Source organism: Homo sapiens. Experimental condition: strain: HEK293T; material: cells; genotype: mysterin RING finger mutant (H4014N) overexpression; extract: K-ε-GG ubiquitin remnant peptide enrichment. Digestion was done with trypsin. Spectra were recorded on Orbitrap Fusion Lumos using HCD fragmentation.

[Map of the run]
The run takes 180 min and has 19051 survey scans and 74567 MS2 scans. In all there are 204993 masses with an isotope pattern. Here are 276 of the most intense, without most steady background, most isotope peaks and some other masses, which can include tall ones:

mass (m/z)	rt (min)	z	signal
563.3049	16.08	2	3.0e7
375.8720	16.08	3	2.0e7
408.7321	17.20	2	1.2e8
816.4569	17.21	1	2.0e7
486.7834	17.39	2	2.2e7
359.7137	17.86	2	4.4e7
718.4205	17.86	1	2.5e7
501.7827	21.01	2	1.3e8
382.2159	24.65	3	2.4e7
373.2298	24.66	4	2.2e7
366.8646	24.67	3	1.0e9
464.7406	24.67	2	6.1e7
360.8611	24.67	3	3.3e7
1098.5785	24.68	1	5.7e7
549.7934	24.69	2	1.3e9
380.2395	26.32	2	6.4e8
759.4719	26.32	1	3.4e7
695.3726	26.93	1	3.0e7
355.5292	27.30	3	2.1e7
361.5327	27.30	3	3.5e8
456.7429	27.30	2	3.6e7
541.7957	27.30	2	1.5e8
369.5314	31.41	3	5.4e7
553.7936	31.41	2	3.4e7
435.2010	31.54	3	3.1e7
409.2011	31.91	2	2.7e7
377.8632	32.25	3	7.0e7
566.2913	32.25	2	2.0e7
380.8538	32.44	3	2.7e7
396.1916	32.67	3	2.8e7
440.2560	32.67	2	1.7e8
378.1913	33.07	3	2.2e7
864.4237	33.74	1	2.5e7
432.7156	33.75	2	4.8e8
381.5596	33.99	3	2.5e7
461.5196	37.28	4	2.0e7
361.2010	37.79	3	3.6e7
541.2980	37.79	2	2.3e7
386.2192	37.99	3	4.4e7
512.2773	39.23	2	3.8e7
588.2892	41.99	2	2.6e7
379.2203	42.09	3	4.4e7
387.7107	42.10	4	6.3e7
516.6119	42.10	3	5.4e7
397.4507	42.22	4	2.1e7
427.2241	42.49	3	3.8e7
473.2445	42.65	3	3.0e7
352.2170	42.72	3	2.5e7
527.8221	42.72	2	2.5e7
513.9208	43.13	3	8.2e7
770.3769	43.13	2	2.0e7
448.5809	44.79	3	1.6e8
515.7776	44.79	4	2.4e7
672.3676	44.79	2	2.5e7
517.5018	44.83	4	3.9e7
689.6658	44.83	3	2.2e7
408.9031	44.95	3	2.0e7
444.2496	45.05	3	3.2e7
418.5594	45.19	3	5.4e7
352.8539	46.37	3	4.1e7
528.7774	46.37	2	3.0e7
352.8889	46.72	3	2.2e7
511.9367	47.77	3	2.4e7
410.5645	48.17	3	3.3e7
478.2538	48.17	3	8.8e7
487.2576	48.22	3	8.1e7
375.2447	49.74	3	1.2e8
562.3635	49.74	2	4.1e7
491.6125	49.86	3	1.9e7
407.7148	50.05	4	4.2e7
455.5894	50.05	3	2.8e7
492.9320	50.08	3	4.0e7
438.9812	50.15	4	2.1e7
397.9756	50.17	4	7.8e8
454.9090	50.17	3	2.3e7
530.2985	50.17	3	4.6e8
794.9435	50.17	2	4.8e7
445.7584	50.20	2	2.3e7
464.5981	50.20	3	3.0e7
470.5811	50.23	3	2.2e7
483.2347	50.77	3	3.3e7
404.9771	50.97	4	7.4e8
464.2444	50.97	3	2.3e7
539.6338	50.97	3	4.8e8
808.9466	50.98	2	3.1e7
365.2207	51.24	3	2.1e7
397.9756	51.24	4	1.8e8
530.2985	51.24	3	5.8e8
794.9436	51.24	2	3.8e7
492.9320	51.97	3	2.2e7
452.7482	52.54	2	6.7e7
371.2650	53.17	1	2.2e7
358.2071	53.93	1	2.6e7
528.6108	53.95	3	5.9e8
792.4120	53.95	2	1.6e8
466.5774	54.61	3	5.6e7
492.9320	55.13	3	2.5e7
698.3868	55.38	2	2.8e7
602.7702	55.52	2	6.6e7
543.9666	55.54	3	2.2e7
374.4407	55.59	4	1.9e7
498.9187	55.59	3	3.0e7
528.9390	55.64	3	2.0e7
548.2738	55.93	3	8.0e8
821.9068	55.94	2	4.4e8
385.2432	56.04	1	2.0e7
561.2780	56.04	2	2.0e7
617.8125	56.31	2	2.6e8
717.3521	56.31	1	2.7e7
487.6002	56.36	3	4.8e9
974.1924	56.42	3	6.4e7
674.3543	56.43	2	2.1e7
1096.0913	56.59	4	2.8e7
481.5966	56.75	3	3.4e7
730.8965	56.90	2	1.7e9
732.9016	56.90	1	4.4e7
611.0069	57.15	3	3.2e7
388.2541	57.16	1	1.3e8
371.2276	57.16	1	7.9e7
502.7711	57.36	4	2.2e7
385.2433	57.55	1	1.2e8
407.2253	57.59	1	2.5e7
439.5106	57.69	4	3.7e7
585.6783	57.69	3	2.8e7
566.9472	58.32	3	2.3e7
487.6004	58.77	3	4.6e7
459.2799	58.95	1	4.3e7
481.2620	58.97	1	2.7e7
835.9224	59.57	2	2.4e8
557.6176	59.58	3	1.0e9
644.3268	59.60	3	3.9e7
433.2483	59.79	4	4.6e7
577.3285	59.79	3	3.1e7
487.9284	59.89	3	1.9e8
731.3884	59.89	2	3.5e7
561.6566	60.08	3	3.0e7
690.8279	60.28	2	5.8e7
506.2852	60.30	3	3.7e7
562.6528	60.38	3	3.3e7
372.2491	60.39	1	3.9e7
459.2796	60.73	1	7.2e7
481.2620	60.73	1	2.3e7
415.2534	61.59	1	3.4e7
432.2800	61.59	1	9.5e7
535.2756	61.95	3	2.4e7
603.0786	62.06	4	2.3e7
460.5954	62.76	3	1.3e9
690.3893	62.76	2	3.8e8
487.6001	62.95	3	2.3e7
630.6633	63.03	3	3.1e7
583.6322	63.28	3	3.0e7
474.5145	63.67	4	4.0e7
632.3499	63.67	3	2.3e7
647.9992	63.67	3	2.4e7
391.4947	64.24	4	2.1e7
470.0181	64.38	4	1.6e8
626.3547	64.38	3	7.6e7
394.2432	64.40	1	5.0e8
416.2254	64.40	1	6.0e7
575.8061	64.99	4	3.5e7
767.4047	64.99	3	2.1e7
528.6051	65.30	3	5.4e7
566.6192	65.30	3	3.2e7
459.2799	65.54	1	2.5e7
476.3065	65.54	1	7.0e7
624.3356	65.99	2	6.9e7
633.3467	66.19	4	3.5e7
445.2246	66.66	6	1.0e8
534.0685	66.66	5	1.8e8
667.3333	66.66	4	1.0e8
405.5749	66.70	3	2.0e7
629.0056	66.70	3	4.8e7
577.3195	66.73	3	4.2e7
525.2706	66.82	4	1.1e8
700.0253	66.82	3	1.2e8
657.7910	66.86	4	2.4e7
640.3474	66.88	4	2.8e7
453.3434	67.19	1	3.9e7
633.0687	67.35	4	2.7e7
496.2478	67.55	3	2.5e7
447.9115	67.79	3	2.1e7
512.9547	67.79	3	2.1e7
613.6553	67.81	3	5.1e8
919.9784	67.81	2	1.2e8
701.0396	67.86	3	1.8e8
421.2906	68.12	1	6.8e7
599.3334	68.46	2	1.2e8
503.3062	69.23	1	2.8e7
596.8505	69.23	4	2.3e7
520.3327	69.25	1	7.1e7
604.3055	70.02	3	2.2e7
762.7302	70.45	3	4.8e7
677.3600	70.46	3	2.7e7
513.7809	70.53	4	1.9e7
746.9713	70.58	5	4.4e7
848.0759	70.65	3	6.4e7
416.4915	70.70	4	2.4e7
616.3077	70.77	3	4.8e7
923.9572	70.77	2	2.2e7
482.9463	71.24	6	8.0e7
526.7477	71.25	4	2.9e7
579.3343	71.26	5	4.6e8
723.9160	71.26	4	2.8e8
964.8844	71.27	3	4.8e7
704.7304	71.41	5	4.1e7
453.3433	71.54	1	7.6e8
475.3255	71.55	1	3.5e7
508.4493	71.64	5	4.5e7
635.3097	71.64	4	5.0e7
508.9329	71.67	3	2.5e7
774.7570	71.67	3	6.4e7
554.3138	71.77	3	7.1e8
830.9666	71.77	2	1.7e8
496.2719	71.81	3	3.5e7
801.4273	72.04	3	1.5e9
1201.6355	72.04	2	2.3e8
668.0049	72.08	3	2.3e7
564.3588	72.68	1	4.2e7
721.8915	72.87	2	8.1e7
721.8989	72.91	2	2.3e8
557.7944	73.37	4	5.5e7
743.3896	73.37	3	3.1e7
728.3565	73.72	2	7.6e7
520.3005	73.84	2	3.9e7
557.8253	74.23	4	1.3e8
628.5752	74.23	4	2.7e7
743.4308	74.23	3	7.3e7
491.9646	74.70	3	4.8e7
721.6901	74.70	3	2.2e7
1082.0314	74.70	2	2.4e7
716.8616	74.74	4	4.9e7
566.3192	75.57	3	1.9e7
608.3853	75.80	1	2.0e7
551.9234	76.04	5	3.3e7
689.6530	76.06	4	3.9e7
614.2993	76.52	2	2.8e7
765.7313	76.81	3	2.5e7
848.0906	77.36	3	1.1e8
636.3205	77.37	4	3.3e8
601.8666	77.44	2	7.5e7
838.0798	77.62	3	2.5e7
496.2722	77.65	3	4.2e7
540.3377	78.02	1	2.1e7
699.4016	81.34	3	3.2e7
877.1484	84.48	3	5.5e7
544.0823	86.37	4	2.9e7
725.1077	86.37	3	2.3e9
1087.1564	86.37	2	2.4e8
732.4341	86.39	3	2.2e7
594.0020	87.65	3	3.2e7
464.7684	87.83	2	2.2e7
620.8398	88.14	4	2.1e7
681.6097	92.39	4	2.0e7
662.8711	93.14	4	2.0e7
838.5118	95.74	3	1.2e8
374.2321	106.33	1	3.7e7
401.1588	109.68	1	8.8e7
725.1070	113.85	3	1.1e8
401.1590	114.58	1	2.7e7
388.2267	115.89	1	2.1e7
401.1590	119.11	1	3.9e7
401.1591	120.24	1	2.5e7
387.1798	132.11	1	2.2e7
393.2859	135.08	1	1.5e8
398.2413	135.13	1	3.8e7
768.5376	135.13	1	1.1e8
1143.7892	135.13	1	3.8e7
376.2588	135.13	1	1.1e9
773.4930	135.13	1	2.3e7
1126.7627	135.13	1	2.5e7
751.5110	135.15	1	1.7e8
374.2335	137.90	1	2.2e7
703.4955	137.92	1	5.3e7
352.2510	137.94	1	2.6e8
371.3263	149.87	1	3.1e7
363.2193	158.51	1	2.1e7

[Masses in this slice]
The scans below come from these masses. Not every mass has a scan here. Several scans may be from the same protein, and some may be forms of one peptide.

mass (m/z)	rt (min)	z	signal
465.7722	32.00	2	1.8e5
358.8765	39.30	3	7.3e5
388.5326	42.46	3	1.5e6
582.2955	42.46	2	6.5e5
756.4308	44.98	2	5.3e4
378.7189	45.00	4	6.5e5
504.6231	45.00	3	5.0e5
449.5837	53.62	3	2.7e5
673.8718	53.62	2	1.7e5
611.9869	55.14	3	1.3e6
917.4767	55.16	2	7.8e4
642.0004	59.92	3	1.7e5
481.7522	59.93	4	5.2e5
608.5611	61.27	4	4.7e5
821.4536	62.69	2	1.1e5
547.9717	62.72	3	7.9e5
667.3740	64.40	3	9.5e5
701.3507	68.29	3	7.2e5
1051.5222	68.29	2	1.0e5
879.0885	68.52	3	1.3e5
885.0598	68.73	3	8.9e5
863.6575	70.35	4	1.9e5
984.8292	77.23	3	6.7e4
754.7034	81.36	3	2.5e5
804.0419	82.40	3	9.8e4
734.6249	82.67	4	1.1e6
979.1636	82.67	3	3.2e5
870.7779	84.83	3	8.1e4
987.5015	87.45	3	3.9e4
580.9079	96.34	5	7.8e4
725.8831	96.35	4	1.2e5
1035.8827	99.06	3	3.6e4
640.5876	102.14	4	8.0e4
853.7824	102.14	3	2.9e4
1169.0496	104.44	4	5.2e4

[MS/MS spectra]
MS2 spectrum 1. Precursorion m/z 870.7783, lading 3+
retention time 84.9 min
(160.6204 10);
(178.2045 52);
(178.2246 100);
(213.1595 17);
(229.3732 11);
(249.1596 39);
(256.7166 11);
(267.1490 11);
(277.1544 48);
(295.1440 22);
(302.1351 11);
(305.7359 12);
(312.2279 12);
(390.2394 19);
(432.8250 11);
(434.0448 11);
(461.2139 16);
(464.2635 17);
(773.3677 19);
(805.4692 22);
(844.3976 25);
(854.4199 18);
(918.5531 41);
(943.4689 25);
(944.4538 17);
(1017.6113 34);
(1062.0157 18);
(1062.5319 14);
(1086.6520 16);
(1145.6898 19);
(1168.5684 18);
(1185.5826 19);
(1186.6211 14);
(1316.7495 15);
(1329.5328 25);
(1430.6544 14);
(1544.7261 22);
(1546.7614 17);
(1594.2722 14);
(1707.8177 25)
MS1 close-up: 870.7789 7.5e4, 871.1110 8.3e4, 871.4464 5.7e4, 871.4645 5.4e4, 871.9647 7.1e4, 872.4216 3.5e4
Assignments:
| m/z | ion |
|---|---|
| 773.37 | y6 |
| 844.40 | y7 +A |
| 943.47 | y8 +V |
| 1185.58 | y9 +K[GG] |
| 1544.73 | y13 |
| 1707.82 | y14 +Y |
| 854.42 | y14++ |
| 277.15 | b2 +LY |
| 390.24 | b3 +L |
| 1168.57 | y9-NH3 |
| 249.16 | a2 |
| 302.14 | VSD internal |
Peptide call: LYLVSDVLYNSSAK[GG]VANASYYR
Confidence in the match: 0.90
Alternative assignments: -
Source protein: U2 snRNP-associated SURP motif-containing protein (U2SURP, O15042)

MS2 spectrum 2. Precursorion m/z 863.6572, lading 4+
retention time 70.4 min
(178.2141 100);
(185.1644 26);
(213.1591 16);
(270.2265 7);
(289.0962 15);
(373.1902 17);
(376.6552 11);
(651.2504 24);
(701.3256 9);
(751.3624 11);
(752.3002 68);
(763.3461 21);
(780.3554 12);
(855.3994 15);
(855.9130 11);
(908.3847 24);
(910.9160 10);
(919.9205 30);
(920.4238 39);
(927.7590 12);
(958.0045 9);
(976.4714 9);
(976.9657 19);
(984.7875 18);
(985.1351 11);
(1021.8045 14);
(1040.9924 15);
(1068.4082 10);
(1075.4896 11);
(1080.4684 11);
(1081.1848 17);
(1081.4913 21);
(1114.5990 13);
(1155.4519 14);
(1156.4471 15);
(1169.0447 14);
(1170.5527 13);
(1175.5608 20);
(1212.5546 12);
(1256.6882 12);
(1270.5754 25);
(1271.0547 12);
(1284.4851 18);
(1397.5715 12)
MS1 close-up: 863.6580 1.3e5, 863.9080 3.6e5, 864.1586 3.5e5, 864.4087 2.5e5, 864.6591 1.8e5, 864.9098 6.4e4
Assignments:
| m/z | ion |
|---|---|
| 651.25 | y5 |
| 752.30 | y6 +T |
| 376.66 | y6++ |
| 908.38 | y8 +GV |
| 1068.41 | y9 +C[Carbamidomethyl] |
| 1155.45 | y10 +S |
| 1284.49 | y11 +E |
| 1397.57 | y12 +L |
| 763.35 | y13++ +K |
| 855.40 | y15++ +AL |
| 919.92 | y16++ +E |
| 976.47 | y17++ +L |
| 1169.04 | y20++ +PC[Carbamidomethyl]Q |
| 1212.55 | y21++ +S |
| 927.76 | y23+++ +K[GG]D |
| 1080.47 | y27+++ |
| 213.16 | b2 +VL |
| 373.19 | b3 +C[Carbamidomethyl] |
| 910.92 | y16-H2O++ |
| 185.16 | a2 |
| 289.10 | C[Carbamidomethyl]Q internal |
| 920.42 | y16++ iso1 |
| 976.97 | y17++ iso1 |
| 1156.45 | y10 iso1 |
Peptide call: VLC[Carbamidomethyl]QGLK[GG]DSPC[Carbamidomethyl]QLEALKLESC[Carbamidomethyl]GVTSDNC[Carbamidomethyl]R
Confidence in the match: 0.99
Alternative assignments: -
Source protein: Ribonuclease inhibitor (RNH1, P13489)

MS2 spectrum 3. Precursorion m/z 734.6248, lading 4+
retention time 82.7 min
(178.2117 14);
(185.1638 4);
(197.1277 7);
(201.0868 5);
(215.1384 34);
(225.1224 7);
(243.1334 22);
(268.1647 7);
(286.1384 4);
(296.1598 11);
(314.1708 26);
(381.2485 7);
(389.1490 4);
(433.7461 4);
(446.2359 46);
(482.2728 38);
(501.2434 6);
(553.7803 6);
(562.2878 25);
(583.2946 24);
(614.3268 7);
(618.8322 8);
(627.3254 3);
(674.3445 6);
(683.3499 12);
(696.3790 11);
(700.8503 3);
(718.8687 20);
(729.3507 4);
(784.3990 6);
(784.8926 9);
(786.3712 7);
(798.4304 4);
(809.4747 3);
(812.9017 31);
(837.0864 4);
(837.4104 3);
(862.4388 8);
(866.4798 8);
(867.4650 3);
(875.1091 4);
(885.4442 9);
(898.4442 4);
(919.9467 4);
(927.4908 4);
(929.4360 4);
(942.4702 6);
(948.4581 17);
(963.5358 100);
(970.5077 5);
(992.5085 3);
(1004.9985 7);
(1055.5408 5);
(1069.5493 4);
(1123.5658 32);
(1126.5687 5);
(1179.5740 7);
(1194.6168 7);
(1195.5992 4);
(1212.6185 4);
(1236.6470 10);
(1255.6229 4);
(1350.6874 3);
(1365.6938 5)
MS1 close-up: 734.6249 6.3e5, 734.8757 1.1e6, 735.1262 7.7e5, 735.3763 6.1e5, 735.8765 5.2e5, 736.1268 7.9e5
Assignments:
| m/z | ion |
|---|---|
| 446.24 | y4 |
| 583.29 | y5 +H |
| 696.38 | y6 +L |
| 866.48 | y8 +GL |
| 433.75 | y8++ |
| 963.54 | y9 +P |
| 482.27 | y9++ |
| 1123.57 | y10 +C[Carbamidomethyl] |
| 562.29 | y10++ |
| 1236.65 | y11 +L |
| 618.83 | y11++ |
| 1365.69 | y12 +E |
| 683.35 | y12++ |
| 718.87 | y13++ +A |
| 812.90 | y15++ +GM |
| 862.44 | y16++ +V |
| 919.95 | y17++ +D |
| 948.46 | y18++ +G |
| 1005.00 | y19++ +L |
| 837.09 | y23+++ |
| 898.44 | y25+++ +AL |
| 243.13 | b2 +EL |
| 314.17 | b3 +A |
| 927.49 | b8 |
| 1212.62 | b11 +LGD |
| 553.78 | y10-NH3++ |
| 674.34 | y12-H2O++ |
| 225.12 | b2-H2O |
| 296.16 | b3-H2O |
| 1194.62 | b11-H2O |
| 1195.60 | b11-NH3 |
| 1350.69 | b13-H2O |
| 215.14 | a2 |
| 201.09 | AE internal |
| 268.16 | PGL internal |
| 286.14 | LGD internal |
| 381.25 | PGLL internal |
| 389.15 | GMAE internal |
| 501.24 | GSNK[GG] internal |
Peptide call: ELALGSNK[GG]LGDVGMAELC[Carbamidomethyl]PGLLHPSSR
Confidence in the match: 0.99
Alternative assignments: -
Source protein: Ribonuclease inhibitor (RNH1, P13489)

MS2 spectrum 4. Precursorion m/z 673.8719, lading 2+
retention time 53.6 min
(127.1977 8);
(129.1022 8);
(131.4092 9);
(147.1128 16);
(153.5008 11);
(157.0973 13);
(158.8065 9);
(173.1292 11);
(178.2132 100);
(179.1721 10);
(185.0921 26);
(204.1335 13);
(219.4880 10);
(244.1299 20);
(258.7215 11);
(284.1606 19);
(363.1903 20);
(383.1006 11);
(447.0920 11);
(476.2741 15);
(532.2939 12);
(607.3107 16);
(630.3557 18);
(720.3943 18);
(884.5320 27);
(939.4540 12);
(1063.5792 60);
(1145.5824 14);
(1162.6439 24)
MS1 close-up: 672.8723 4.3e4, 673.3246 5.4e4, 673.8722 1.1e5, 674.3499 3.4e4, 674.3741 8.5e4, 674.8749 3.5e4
Assignments:
| m/z | ion |
|---|---|
| 147.11 | y1 +K |
| 363.19 | y3 +SE |
| 476.27 | y4 +L |
| 607.31 | y5 +M |
| 720.39 | y6 +I |
| 1063.58 | y8 +TK[GG] |
| 532.29 | y8++ |
| 1162.64 | y9 +V |
| 630.36 | y10++ +P |
| 185.09 | b2 +SP |
| 284.16 | b3 +V |
| 129.10 | y1-H2O |
| 157.10 | a2 |
Peptide call: SPVTK[GG]IMLSEK
Confidence in the match: 0.99
Alternative assignments: -
Source protein: BTB/POZ domain-containing protein KCTD3 (KCTD3, Q9Y597) (or a close relative)

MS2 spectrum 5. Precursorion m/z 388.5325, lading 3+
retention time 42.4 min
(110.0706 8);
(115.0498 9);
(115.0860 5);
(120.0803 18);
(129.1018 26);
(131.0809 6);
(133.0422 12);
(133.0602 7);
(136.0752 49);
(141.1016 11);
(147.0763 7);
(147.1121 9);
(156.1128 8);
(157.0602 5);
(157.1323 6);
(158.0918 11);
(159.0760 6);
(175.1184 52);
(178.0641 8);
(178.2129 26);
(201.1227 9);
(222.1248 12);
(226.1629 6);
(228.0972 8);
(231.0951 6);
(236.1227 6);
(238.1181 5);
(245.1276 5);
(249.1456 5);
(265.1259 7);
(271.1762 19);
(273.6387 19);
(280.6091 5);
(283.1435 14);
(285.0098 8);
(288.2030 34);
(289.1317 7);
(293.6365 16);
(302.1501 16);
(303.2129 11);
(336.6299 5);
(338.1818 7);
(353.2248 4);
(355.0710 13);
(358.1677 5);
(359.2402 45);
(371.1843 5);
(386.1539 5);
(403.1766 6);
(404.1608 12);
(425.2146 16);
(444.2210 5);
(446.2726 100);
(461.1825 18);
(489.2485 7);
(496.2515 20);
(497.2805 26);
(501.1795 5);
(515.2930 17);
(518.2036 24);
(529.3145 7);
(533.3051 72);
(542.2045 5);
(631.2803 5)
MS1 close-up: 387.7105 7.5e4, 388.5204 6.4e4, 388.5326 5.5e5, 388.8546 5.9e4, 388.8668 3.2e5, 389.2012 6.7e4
Assignments:
| m/z | ion |
|---|---|
| 175.12 | y1 +R |
| 288.20 | y2 +L |
| 359.24 | y3 +A |
| 446.27 | y4 +S |
| 533.31 | y5 +S |
| 403.18 | b2 +C[Carbamidomethyl]K[GG] |
| 518.20 | b3 +D |
| 158.09 | y1-NH3 |
| 271.18 | y2-NH3 |
| 515.29 | y5-H2O |
| 386.15 | b2-NH3 |
| 501.18 | b3-NH3 |
| 133.04 | a1 |
| 131.08 | SA-CO internal |
| 159.08 | SA internal |
| 201.12 | IS internal |
Peptide call: C[Carbamidomethyl]K[GG]DISSALR
Confidence in the match: 0.99
Alternative assignments: -
Source protein: Ribonuclease inhibitor (RNH1, P13489)

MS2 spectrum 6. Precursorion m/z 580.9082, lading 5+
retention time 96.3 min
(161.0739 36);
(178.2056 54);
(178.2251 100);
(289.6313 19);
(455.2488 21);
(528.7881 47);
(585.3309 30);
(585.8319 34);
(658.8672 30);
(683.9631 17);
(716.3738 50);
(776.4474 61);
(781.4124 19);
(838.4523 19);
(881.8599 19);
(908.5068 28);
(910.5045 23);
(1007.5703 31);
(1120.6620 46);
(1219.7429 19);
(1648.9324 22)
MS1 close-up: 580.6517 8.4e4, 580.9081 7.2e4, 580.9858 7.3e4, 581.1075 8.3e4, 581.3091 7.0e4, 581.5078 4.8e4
Assignments:
| m/z | ion |
|---|---|
| 838.45 | y6 |
| 455.25 | y7++ +A |
| 528.79 | y8++ +F |
| 585.33 | y9++ +I |
| 658.87 | y10++ +F |
| 716.37 | y11++ +D |
| 585.83 | y9++ iso1 |
Peptide call: VDMDKLLGGQIGLEDFIFAHVK[GG]GQR
Confidence in the match: 0.90
Alternative assignments: -
Source protein: PDZ domain-containing protein GIPC1 (GIPC1, O14908)

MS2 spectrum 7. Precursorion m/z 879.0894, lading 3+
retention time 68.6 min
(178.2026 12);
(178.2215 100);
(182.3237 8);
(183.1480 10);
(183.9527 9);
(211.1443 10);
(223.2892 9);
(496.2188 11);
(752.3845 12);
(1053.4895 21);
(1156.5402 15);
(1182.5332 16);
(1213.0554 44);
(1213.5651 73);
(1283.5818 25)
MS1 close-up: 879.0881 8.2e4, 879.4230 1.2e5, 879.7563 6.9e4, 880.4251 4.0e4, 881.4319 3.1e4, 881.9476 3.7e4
Assignments:
| m/z | ion |
|---|---|
| 752.38 | y6 |
| 1053.49 | y9 +GDE |
| 1182.53 | y10 +E |
| 1283.58 | y11 +T |
| 1213.06 | y20++ |
| 211.14 | b2 +LP |
| 183.15 | a2 |
| 1213.57 | y20++ iso1 |
Peptide call: LPPPADYNK[GG]EITEGDEVEVYSR
Confidence in the match: 0.60
Alternative assignments: -
Source protein: RNA-binding protein FXR2 (FXR2, P51116), if the peptide is right

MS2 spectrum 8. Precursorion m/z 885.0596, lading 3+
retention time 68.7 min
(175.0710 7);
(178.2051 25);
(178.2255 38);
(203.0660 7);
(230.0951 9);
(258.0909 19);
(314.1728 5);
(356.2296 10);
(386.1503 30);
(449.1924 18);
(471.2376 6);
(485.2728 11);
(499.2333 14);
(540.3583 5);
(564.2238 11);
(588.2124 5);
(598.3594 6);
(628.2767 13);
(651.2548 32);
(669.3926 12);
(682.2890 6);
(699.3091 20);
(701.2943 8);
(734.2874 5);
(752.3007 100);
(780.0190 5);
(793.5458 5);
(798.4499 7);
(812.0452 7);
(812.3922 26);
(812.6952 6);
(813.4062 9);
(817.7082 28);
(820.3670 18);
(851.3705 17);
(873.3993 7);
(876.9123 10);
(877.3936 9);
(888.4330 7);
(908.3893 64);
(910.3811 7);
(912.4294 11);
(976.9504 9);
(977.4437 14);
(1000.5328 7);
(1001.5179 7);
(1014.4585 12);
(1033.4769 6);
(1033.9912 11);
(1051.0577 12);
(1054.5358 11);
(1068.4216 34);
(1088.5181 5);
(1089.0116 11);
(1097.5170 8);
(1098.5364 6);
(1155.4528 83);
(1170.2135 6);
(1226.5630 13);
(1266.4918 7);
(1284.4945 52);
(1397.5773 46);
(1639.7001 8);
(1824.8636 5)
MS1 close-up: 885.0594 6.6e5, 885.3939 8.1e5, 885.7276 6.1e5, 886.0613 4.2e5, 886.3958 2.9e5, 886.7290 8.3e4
Against scan 2, the neutral mass is about 798.44 Da lighter. Shared peaks include scan 2's y5, y6, y8, y9, y10, y11 and y12.
Assignments:
| m/z | ion |
|---|---|
| 449.19 | y3 +NC[Carbamidomethyl]R |
| 564.22 | y4 +D |
| 651.25 | y5 +S |
| 752.30 | y6 +T |
| 851.37 | y7 +V |
| 908.39 | y8 +G |
| 1068.42 | y9 +C[Carbamidomethyl] |
| 1155.45 | y10 +S |
| 1284.49 | y11 +E |
| 1397.58 | y12 +L |
| 1639.70 | y13 +K[GG] |
| 820.37 | y13++ |
| 876.91 | y14++ +L |
| 912.43 | y15++ +A |
| 976.95 | y16++ +E |
| 1033.48 | y17++ +L |
| 1097.52 | y18++ +Q |
| 817.71 | y20+++ +PC[Carbamidomethyl] |
| 203.07 | b2 +DS |
| 588.21 | b5 +PC[Carbamidomethyl]Q |
| 701.29 | b6 +L |
| 1014.46 | b9 +EAL |
| 873.40 | b14++ |
| 734.29 | y6-H2O |
| 1266.49 | y11-H2O |
| 1088.52 | y18-H2O++ |
| 1089.01 | y18-NH3++ |
| 175.07 | a2 |
| 230.10 | PC[Carbamidomethyl]-CO internal |
| 258.09 | PC[Carbamidomethyl] internal |
| 314.17 | LEA internal |
| 356.23 | LK[GG] internal |
| 386.15 | PC[Carbamidomethyl]Q internal |
| 485.27 | K[GG]LE internal |
| 499.23 | PC[Carbamidomethyl]QL internal |
| 598.36 | LK[GG]LE internal |
| 628.28 | PC[Carbamidomethyl]QLE internal |
| 977.44 | y16++ iso1 |
Peptide call: DSPC[Carbamidomethyl]QLEALK[GG]LESC[Carbamidomethyl]GVTSDNC[Carbamidomethyl]R
Confidence in the match: 0.99
Alternative assignments: -
Source protein: Ribonuclease inhibitor (RNH1, P13489)

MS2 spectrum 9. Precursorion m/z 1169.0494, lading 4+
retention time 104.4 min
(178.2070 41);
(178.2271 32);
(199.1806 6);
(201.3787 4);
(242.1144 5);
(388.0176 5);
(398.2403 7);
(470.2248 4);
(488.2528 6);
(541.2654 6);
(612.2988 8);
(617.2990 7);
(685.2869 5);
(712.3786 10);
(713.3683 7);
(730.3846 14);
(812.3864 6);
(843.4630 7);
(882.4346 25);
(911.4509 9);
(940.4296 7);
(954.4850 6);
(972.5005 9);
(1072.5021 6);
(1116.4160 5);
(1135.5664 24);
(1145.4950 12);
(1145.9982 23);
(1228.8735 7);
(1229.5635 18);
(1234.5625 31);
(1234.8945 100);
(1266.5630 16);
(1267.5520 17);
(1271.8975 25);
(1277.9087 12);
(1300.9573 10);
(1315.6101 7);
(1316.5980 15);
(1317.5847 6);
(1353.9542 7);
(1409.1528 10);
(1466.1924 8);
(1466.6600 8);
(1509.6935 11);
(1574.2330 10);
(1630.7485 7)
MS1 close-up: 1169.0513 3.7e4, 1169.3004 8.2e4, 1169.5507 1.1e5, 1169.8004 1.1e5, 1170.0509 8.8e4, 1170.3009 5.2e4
Assignments:
| m/z | ion |
|---|---|
| 488.25 | y4 |
| 1145.50 | y20++ |
| 1266.56 | y21++ +K[GG] |
| 1409.15 | y23++ +WV |
| 1234.56 | y31+++ |
| 1072.50 | y36++++ |
| 617.30 | b5 |
| 730.38 | b6 +L |
| 843.46 | b7 +L |
| 972.50 | b8 +E |
| 712.38 | b6-H2O |
| 954.49 | b8-H2O |
| 199.18 | a2 |
| 1146.00 | y20++ iso1 |
| 1234.89 | y31+++ iso1 |
Peptide call: LLC[Carbamidomethyl]ETLLEPGC[Carbamidomethyl]QLESLWVK[GG]SC[Carbamidomethyl]SFTAAC[Carbamidomethyl]C[Carbamidomethyl]SHFSSVLAQNR
Confidence in the match: 0.60
Alternative assignments: -
Source protein: Ribonuclease inhibitor (RNH1, P13489), if the peptide is right

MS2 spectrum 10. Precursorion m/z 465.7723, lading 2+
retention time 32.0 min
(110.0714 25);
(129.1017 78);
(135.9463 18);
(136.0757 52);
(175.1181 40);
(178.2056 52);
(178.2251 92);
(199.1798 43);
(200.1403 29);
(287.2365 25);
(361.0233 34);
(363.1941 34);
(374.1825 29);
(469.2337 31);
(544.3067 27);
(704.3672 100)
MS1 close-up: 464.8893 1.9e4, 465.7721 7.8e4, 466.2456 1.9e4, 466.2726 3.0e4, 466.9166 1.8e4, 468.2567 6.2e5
Assignments: no assignments
Peptide call: no peptide assigned

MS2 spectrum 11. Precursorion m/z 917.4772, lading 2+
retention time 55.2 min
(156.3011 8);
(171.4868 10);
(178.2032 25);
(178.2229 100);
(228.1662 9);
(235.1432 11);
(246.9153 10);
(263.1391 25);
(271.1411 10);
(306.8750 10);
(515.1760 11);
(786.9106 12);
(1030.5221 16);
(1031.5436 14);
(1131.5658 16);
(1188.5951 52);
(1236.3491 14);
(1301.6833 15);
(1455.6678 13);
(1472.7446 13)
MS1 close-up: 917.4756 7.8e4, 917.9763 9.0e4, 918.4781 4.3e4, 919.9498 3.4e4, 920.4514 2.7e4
Assignments:
| m/z | ion |
|---|---|
| 1030.52 | y9 |
| 1131.57 | y10 +T |
| 1188.60 | y11 +G |
| 1301.68 | y12 +L |
| 1472.74 | y14 +GN |
| 263.14 | b2 +VY |
| 235.14 | a2 |
| 271.14 | VGN internal |
Peptide call: VYVGNLGTGAGK[GG]GELER
Confidence in the match: 0.90
Alternative assignments: -
Source protein: Serine/arginine-rich splicing factor 7 (SRSF7, Q16629)

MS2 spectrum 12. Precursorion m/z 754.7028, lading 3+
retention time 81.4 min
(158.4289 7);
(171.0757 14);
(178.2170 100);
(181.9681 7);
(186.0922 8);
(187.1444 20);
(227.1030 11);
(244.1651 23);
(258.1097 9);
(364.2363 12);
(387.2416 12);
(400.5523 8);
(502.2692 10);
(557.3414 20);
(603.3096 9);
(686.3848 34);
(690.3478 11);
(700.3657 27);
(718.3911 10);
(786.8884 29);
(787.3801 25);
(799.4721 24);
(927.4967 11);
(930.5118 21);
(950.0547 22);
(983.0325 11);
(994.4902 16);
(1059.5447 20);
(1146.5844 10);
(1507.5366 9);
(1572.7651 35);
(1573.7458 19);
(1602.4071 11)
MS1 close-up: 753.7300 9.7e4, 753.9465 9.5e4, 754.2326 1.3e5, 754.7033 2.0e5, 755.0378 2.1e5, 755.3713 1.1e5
Assignments:
| m/z | ion |
|---|---|
| 244.17 | y2 +PK |
| 557.34 | y4 +AK[GG] |
| 686.38 | y5 +E |
| 799.47 | y6 +L |
| 930.51 | y7 +M |
| 1059.54 | y8 +E |
| 1146.58 | y9 +S |
| 1572.77 | y13 |
| 786.89 | y13++ |
| 690.35 | b7 |
| 171.08 | b2-H2O |
| 258.11 | b3-H2O |
| 227.10 | PE internal |
Peptide call: STSPFGIPEEASEMLEAK[GG]PK
Confidence in the match: 0.90
Alternative assignments: -
Source protein: G-protein coupled receptor-associated sorting protein 2 (GPRASP2, Q96D09)

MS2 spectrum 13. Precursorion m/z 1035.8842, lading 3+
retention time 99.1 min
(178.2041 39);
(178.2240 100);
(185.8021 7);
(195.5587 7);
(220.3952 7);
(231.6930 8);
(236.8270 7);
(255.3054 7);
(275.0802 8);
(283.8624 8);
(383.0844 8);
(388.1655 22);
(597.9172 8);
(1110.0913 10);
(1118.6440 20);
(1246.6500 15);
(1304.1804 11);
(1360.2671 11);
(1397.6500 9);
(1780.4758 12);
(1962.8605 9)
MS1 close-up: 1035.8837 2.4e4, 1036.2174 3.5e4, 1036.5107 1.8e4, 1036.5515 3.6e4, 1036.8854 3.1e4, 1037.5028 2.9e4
Assignments:
| m/z | ion |
|---|---|
| 1118.64 | y9 |
| 1110.09 | y20++ |
| 1246.65 | y23++ +SSV |
| 275.08 | b2 +C[Carbamidomethyl]N |
| 388.17 | b3 +L |
Peptide call: C[Carbamidomethyl]NLLLSSVSIALGNTGC[Carbamidomethyl]QVPLFVQIHHK
Confidence in the match: 0.60
Alternative assignments: -
Source protein: Rab3 GTPase-activating protein catalytic subunit (RAB3GAP1, Q15042), if the peptide is right

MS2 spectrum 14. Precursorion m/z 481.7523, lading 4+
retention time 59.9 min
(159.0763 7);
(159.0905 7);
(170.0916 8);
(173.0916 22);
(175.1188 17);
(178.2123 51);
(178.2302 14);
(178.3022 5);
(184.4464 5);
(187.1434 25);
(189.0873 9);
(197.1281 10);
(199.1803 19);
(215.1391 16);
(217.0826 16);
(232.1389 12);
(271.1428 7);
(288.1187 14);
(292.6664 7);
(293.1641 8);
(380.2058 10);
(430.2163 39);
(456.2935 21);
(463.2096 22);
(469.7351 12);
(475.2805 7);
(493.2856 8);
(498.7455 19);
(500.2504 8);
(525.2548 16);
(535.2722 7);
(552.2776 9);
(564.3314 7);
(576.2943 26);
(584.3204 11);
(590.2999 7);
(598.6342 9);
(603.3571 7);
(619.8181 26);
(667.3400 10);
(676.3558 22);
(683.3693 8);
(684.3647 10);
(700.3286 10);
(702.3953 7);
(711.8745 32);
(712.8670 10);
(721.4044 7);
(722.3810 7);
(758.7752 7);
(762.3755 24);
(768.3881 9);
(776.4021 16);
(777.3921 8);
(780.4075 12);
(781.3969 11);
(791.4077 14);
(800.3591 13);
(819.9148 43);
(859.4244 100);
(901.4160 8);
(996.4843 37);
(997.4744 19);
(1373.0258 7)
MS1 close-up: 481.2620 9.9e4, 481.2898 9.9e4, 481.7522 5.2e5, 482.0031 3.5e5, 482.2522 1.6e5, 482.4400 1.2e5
Assignments:
| m/z | ion |
|---|---|
| 175.12 | y1 +R |
| 463.21 | y3 +C[Carbamidomethyl]Q |
| 576.29 | y4 +I |
| 762.38 | y5 +W |
| 859.42 | y6 +P |
| 430.22 | y6++ |
| 996.48 | y7 +H |
| 498.75 | y7++ |
| 619.82 | y8++ +K[GG] |
| 676.36 | y9++ +L |
| 711.87 | y10++ +A |
| 776.40 | y11++ +E |
| 819.91 | y12++ +S |
| 215.14 | b2 +IT |
| 197.13 | b2-H2O |
| 187.14 | a2 |
| 159.08 | AS internal |
| 173.09 | TA internal |
| 189.09 | SE-CO internal |
| 217.08 | SE internal |
| 288.12 | ASE internal |
| 380.21 | K[GG]H internal |
| 493.29 | LK[GG]H internal |
| 159.09 | imm. W |
Peptide call: ITASEALK[GG]HPWIC[Carbamidomethyl]QR
Confidence in the match: 0.99
Alternative assignments: -
Source protein: Calcium/calmodulin-dependent protein kinase type II subunit delta (CAMK2D, Q13557)

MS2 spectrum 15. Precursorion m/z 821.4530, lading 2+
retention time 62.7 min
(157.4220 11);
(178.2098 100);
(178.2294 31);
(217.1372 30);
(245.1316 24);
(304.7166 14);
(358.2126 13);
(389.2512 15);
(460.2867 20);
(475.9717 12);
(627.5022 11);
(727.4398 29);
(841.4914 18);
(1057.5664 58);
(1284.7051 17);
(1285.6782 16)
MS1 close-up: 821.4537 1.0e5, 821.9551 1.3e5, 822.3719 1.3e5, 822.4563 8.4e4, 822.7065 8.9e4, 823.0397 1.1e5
Assignments:
| m/z | ion |
|---|---|
| 389.25 | y2 +K[GG]K |
| 460.29 | y3 +A |
| 727.44 | y6 +PAV |
| 841.49 | y7 +N |
| 1057.57 | y9 +SE |
| 1284.71 | y11 +NL |
| 245.13 | b2 +ML |
| 358.21 | b3 +L |
| 217.14 | a2 |
Peptide call: MLLNLSENPAVAK[GG]K
Confidence in the match: 0.95
Alternative assignments: -
Source protein: G-protein coupled receptor-associated sorting protein 2 (GPRASP2, Q96D09)

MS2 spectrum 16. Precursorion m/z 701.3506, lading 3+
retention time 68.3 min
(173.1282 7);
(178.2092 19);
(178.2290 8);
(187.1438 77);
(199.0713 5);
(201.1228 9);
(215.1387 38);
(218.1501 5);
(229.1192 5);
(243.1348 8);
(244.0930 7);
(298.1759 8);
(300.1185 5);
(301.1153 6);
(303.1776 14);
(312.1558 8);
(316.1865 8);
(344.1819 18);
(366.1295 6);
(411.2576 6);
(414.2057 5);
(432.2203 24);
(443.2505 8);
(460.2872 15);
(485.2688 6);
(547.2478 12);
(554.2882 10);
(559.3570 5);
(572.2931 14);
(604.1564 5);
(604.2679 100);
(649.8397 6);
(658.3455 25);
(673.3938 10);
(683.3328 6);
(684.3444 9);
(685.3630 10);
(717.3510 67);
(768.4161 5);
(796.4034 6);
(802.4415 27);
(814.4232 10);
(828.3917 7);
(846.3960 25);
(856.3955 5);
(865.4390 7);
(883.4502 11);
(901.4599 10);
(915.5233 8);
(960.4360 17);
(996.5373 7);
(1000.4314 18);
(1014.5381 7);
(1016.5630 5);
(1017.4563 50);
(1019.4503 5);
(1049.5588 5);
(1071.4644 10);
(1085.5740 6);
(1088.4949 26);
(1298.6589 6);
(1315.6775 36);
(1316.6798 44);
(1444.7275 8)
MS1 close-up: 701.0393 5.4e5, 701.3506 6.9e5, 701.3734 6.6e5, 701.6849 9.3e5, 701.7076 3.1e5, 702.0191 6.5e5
Assignments:
| m/z | ion |
|---|---|
| 303.18 | y3 +GAR |
| 432.22 | y4 +E |
| 547.25 | y5 +D |
| 604.27 | y6 +G |
| 717.35 | y7 +L |
| 846.40 | y8 +E |
| 960.44 | y9 +N |
| 1017.46 | y10 +G |
| 1088.49 | y11 +A |
| 572.29 | b4 |
| 814.42 | b6 +EL |
| 901.46 | b7 +S |
| 1014.54 | b8 +L |
| 1085.57 | b9 +A |
| 414.21 | y4-H2O |
| 828.39 | y8-H2O |
| 1000.43 | y10-NH3 |
| 1071.46 | y11-NH3 |
| 199.07 | b2-H2O |
| 312.16 | b3-H2O |
| 554.29 | b4-H2O |
| 683.33 | b5-H2O |
| 883.45 | b7-H2O |
| 996.54 | b8-H2O |
| 684.34 | b12-H2O++ |
| 173.13 | SL-CO internal |
| 201.12 | SL internal |
| 215.14 | EL-CO internal |
| 243.13 | EL internal |
| 244.09 | NE internal |
| 301.12 | GNE internal |
| 443.25 | ELSL internal |
| 485.27 | LK[GG]E internal |
Peptide call: ESLK[GG]ELSLAGNELGDEGAR
Confidence in the match: 0.99
Alternative assignments: -
Source protein: Ribonuclease inhibitor (RNH1, P13489)

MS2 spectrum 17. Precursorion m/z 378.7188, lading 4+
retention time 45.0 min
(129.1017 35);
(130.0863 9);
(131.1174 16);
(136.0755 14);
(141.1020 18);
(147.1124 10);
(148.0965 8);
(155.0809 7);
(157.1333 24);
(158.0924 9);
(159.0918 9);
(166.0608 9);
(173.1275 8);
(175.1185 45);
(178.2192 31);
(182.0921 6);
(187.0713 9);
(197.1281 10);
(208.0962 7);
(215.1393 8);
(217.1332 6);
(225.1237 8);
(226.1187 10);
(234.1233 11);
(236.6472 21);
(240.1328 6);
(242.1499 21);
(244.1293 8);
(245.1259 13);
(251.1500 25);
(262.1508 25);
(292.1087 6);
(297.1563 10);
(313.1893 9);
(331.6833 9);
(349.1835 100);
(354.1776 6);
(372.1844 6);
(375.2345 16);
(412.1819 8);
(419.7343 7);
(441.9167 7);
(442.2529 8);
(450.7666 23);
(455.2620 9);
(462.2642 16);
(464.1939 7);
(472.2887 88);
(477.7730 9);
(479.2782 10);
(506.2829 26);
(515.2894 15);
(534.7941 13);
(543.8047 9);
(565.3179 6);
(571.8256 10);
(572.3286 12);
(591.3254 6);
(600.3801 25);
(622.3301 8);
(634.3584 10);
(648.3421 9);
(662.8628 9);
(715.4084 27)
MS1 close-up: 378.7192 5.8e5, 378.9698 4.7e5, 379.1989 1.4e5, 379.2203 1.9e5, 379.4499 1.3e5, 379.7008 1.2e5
Assignments:
| m/z | ion |
|---|---|
| 175.12 | y1 +R |
| 375.23 | y3 +SL |
| 472.29 | y4 +P |
| 236.65 | y4++ |
| 600.38 | y5 +K |
| 715.41 | y6 +D |
| 479.28 | y7++ +K[GG] |
| 543.80 | y8++ +E |
| 242.15 | b2 +LQ |
| 313.19 | b3 +A |
| 158.09 | y1-NH3 |
| 455.26 | y4-NH3 |
| 534.79 | y8-H2O++ |
| 225.12 | b2-NH3 |
Peptide call: LQALEK[GG]DKPSLR
Confidence in the match: 0.98
Alternative assignments: -
Source protein: Ribonuclease inhibitor (RNH1, P13489)

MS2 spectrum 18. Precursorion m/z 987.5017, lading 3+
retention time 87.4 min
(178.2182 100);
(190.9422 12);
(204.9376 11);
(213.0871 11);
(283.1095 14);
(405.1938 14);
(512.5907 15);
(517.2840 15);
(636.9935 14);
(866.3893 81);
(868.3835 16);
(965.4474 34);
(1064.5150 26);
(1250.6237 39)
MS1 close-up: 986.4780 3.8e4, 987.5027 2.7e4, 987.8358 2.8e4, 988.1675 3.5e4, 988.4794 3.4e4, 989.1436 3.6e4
Assignments:
| m/z | ion |
|---|---|
| 405.19 | y3 +EEK |
| 965.45 | y8 |
| 1064.52 | y9 +V |
| 1250.62 | y11 +SV |
| 213.09 | b2-H2O |
Peptide call: ETLPSIWDSPTK[GG]QLSVVVPSYNEEK
Confidence in the match: 0.60
Alternative assignments: -
Source protein: Dolichyl-phosphate beta-glucosyltransferase (ALG5, Q9Y673), if the peptide is right

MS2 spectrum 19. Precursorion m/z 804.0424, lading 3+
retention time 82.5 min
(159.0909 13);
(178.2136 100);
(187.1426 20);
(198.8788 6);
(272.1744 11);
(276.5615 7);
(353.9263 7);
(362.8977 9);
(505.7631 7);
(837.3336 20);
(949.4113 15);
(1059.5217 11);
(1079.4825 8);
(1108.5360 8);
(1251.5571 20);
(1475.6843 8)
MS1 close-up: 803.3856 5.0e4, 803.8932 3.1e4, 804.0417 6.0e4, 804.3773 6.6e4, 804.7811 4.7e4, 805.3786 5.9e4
Assignments:
| m/z | ion |
|---|---|
| 837.33 | y7 |
| 1079.48 | y8 +K[GG] |
| 1251.56 | y10 +TA |
| 187.14 | a2 |
| 159.09 | imm. W |
Peptide call: TLWIWEC[Carbamidomethyl]GITAK[GG]GC[Carbamidomethyl]GDLC[Carbamidomethyl]R
Confidence in the match: 0.60
Alternative assignments: -
Source protein: Ribonuclease inhibitor (RNH1, P13489), if the peptide is right

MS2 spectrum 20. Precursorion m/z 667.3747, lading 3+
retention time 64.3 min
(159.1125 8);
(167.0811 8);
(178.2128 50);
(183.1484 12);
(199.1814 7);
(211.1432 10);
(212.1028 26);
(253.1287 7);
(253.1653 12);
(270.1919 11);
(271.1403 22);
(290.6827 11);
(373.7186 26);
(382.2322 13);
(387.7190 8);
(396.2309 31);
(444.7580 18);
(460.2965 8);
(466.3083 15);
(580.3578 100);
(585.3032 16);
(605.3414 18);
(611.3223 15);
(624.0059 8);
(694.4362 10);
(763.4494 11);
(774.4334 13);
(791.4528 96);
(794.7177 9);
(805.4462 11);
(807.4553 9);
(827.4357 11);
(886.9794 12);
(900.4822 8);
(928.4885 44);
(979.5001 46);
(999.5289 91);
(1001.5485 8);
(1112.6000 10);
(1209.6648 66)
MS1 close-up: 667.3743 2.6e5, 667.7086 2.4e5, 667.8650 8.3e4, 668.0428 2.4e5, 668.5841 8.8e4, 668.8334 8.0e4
Assignments:
| m/z | ion |
|---|---|
| 585.30 | y5 |
| 827.44 | y6 +K[GG] |
| 928.49 | y7 +T |
| 999.53 | y8 +A |
| 1112.60 | y9 +L |
| 1209.66 | y10 +P |
| 605.34 | y10++ |
| 270.19 | b2 +LR |
| 466.31 | b4 +PV |
| 580.36 | b5 +N |
| 290.68 | b5++ |
| 791.45 | b7 +PN |
| 396.23 | b7++ |
| 444.76 | b8++ +P |
| 253.17 | b2-NH3 |
| 774.43 | b7-NH3 |
| 387.72 | b7-NH3++ |
| 183.15 | PL-CO internal |
| 211.14 | PL internal |
| 212.10 | NP internal |
Peptide call: LRPVNPNPLATK[GG]GSFFK
Confidence in the match: 0.99
Alternative assignments: -
Source protein: RNA-binding protein FXR2 (FXR2, P51116)

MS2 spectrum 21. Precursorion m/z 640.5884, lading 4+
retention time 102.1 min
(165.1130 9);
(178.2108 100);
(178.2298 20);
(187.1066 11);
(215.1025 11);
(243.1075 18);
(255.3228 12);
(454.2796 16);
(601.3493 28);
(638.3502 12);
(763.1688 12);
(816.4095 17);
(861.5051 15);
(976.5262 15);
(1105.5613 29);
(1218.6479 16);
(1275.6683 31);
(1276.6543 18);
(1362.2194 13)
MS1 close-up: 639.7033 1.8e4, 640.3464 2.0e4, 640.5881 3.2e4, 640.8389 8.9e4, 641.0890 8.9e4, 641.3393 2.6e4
Assignments:
| m/z | ion |
|---|---|
| 454.28 | y4 |
| 601.35 | y5 +F |
| 861.51 | y7 +FI |
| 976.53 | y8 +D |
| 1105.56 | y9 +E |
| 1218.65 | y10 +L |
| 1275.67 | y11 +G |
| 638.35 | y11++ |
| 215.10 | b2 +VD |
| 187.11 | a2 |
| 243.11 | GGQ internal |
Peptide call: VDMDK[GG]LLGGQIGLEDFIFAHVK
Confidence in the match: 0.90
Alternative assignments: -
Source protein: PDZ domain-containing protein GIPC1 (GIPC1, O14908)

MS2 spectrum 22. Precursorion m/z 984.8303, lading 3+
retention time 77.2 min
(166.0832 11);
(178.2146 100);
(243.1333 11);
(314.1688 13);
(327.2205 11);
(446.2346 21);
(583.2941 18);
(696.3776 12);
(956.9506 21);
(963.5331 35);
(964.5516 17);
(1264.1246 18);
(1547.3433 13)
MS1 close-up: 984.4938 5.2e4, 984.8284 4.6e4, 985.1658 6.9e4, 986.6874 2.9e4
Assignments:
| m/z | ion |
|---|---|
| 446.23 | y4 |
| 583.29 | y5 +H |
| 696.38 | y6 +L |
| 963.53 | y9 +PGL |
| 243.13 | b2 +EL |
| 314.17 | b3 +A |
Peptide call: ELALGSNK[GG]LGDVGM[Oxidation]AELC[Carbamidomethyl]PGLLHPSSR at M+1
Confidence in the match: 0.60
Alternative assignments: -
Source protein: Ribonuclease inhibitor (RNH1, P13489), if the peptide is right

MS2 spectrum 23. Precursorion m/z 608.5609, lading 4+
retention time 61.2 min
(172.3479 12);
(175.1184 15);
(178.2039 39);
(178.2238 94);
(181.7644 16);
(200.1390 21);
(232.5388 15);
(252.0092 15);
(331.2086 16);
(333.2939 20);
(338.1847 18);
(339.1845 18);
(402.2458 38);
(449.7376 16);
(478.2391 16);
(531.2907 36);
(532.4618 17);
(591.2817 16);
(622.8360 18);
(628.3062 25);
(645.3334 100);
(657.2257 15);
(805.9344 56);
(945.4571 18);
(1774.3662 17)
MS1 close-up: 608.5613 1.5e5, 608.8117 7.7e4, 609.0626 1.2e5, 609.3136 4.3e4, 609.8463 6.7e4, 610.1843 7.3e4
Assignments:
| m/z | ion |
|---|---|
| 175.12 | y1 +R |
| 331.21 | y3 +GV |
| 402.25 | y4 +A |
| 531.29 | y5 +E |
| 645.33 | y6 +N |
| 200.14 | b2 +AK |
| 628.31 | y6-NH3 |
Peptide call: AKPDFK[GG]ELTVSNNDINEAGVR
Confidence in the match: 0.80
Alternative assignments: AK[GG]PDFKELTVSNNDINEAGVR - 0.05
Source protein: Ribonuclease inhibitor (RNH1, P13489)

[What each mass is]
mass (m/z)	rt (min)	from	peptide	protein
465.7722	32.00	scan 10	no label	-
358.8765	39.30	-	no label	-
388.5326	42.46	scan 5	C[Carbamidomethyl]K[GG]DISSALR	RNH1
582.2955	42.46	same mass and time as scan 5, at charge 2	C[Carbamidomethyl]K[GG]DISSALR	RNH1
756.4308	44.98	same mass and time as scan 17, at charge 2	LQALEK[GG]DKPSLR	RNH1
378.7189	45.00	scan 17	LQALEK[GG]DKPSLR	RNH1
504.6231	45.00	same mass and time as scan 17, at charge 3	LQALEK[GG]DKPSLR	RNH1
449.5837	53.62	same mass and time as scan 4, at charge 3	SPVTK[GG]IMLSEK	KCTD3 (or a close relative)
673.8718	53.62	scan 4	SPVTK[GG]IMLSEK	KCTD3 (or a close relative)
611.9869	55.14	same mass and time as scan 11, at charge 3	VYVGNLGTGAGK[GG]GELER	SRSF7
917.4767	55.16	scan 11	VYVGNLGTGAGK[GG]GELER	SRSF7
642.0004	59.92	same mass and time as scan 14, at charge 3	ITASEALK[GG]HPWIC[Carbamidomethyl]QR	CAMK2D
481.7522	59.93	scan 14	ITASEALK[GG]HPWIC[Carbamidomethyl]QR	CAMK2D
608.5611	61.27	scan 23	AKPDFK[GG]ELTVSNNDINEAGVR (site uncertain)	RNH1
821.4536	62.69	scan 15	MLLNLSENPAVAK[GG]K	GPRASP2
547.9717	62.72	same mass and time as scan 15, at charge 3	MLLNLSENPAVAK[GG]K	GPRASP2
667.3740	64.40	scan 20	LRPVNPNPLATK[GG]GSFFK	FXR2
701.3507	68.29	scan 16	ESLK[GG]ELSLAGNELGDEGAR	RNH1
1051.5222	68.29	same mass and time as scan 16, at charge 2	ESLK[GG]ELSLAGNELGDEGAR	RNH1
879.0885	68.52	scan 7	LPPPADYNK[GG]EITEGDEVEVYSR (uncertain)	FXR2, if the peptide is right
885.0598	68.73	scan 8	DSPC[Carbamidomethyl]QLEALK[GG]LESC[Carbamidomethyl]GVTSDNC[Carbamidomethyl]R	RNH1
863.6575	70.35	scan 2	VLC[Carbamidomethyl]QGLK[GG]DSPC[Carbamidomethyl]QLEALKLESC[Carbamidomethyl]GVTSDNC[Carbamidomethyl]R	RNH1
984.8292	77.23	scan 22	ELALGSNK[GG]LGDVGM[Oxidation]AELC[Carbamidomethyl]PGLLHPSSR at M+1 (uncertain)	RNH1, if the peptide is right
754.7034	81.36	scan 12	STSPFGIPEEASEMLEAK[GG]PK	GPRASP2
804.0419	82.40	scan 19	TLWIWEC[Carbamidomethyl]GITAK[GG]GC[Carbamidomethyl]GDLC[Carbamidomethyl]R (uncertain)	RNH1, if the peptide is right
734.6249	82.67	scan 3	ELALGSNK[GG]LGDVGMAELC[Carbamidomethyl]PGLLHPSSR	RNH1
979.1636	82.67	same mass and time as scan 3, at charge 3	ELALGSNK[GG]LGDVGMAELC[Carbamidomethyl]PGLLHPSSR	RNH1
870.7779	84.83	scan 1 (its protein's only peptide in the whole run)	LYLVSDVLYNSSAK[GG]VANASYYR	U2SURP (rests on one peptide)
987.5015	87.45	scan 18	ETLPSIWDSPTK[GG]QLSVVVPSYNEEK (uncertain)	ALG5, if the peptide is right
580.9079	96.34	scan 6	VDMDKLLGGQIGLEDFIFAHVK[GG]GQR	GIPC1
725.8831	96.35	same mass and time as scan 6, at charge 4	VDMDKLLGGQIGLEDFIFAHVK[GG]GQR	GIPC1
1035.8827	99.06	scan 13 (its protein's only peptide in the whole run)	C[Carbamidomethyl]NLLLSSVSIALGNTGC[Carbamidomethyl]QVPLFVQIHHK (uncertain)	RAB3GAP1, if the peptide is right (rests on one peptide)
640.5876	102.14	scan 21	VDMDK[GG]LLGGQIGLEDFIFAHVK	GIPC1
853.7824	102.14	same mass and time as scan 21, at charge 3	VDMDK[GG]LLGGQIGLEDFIFAHVK	GIPC1
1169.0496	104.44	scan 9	LLC[Carbamidomethyl]ETLLEPGC[Carbamidomethyl]QLESLWVK[GG]SC[Carbamidomethyl]SFTAAC[Carbamidomethyl]C[Carbamidomethyl]SHFSSVLAQNR (uncertain)	RNH1, if the peptide is right

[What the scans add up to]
- Scans 2, 3, 5, 8, 16, 17 and 23: 7 peptides of Ribonuclease inhibitor (RNH1, P13489). These scans cover residues 45-53, 168-217, 231-257, 284-302 and 447-458 of its 461 residues. Scans 9, 19 and 22 may belong here too.
- Scans 6 and 21: 2 peptides of PDZ domain-containing protein GIPC1 (GIPC1, O14908). These scans cover residues 107-131 of its 333 residues.
- Scans 12 and 15: 2 peptides of G-protein coupled receptor-associated sorting protein 2 (GPRASP2, Q96D09). These scans cover residues 510-529 and 741-754 of its 838 residues.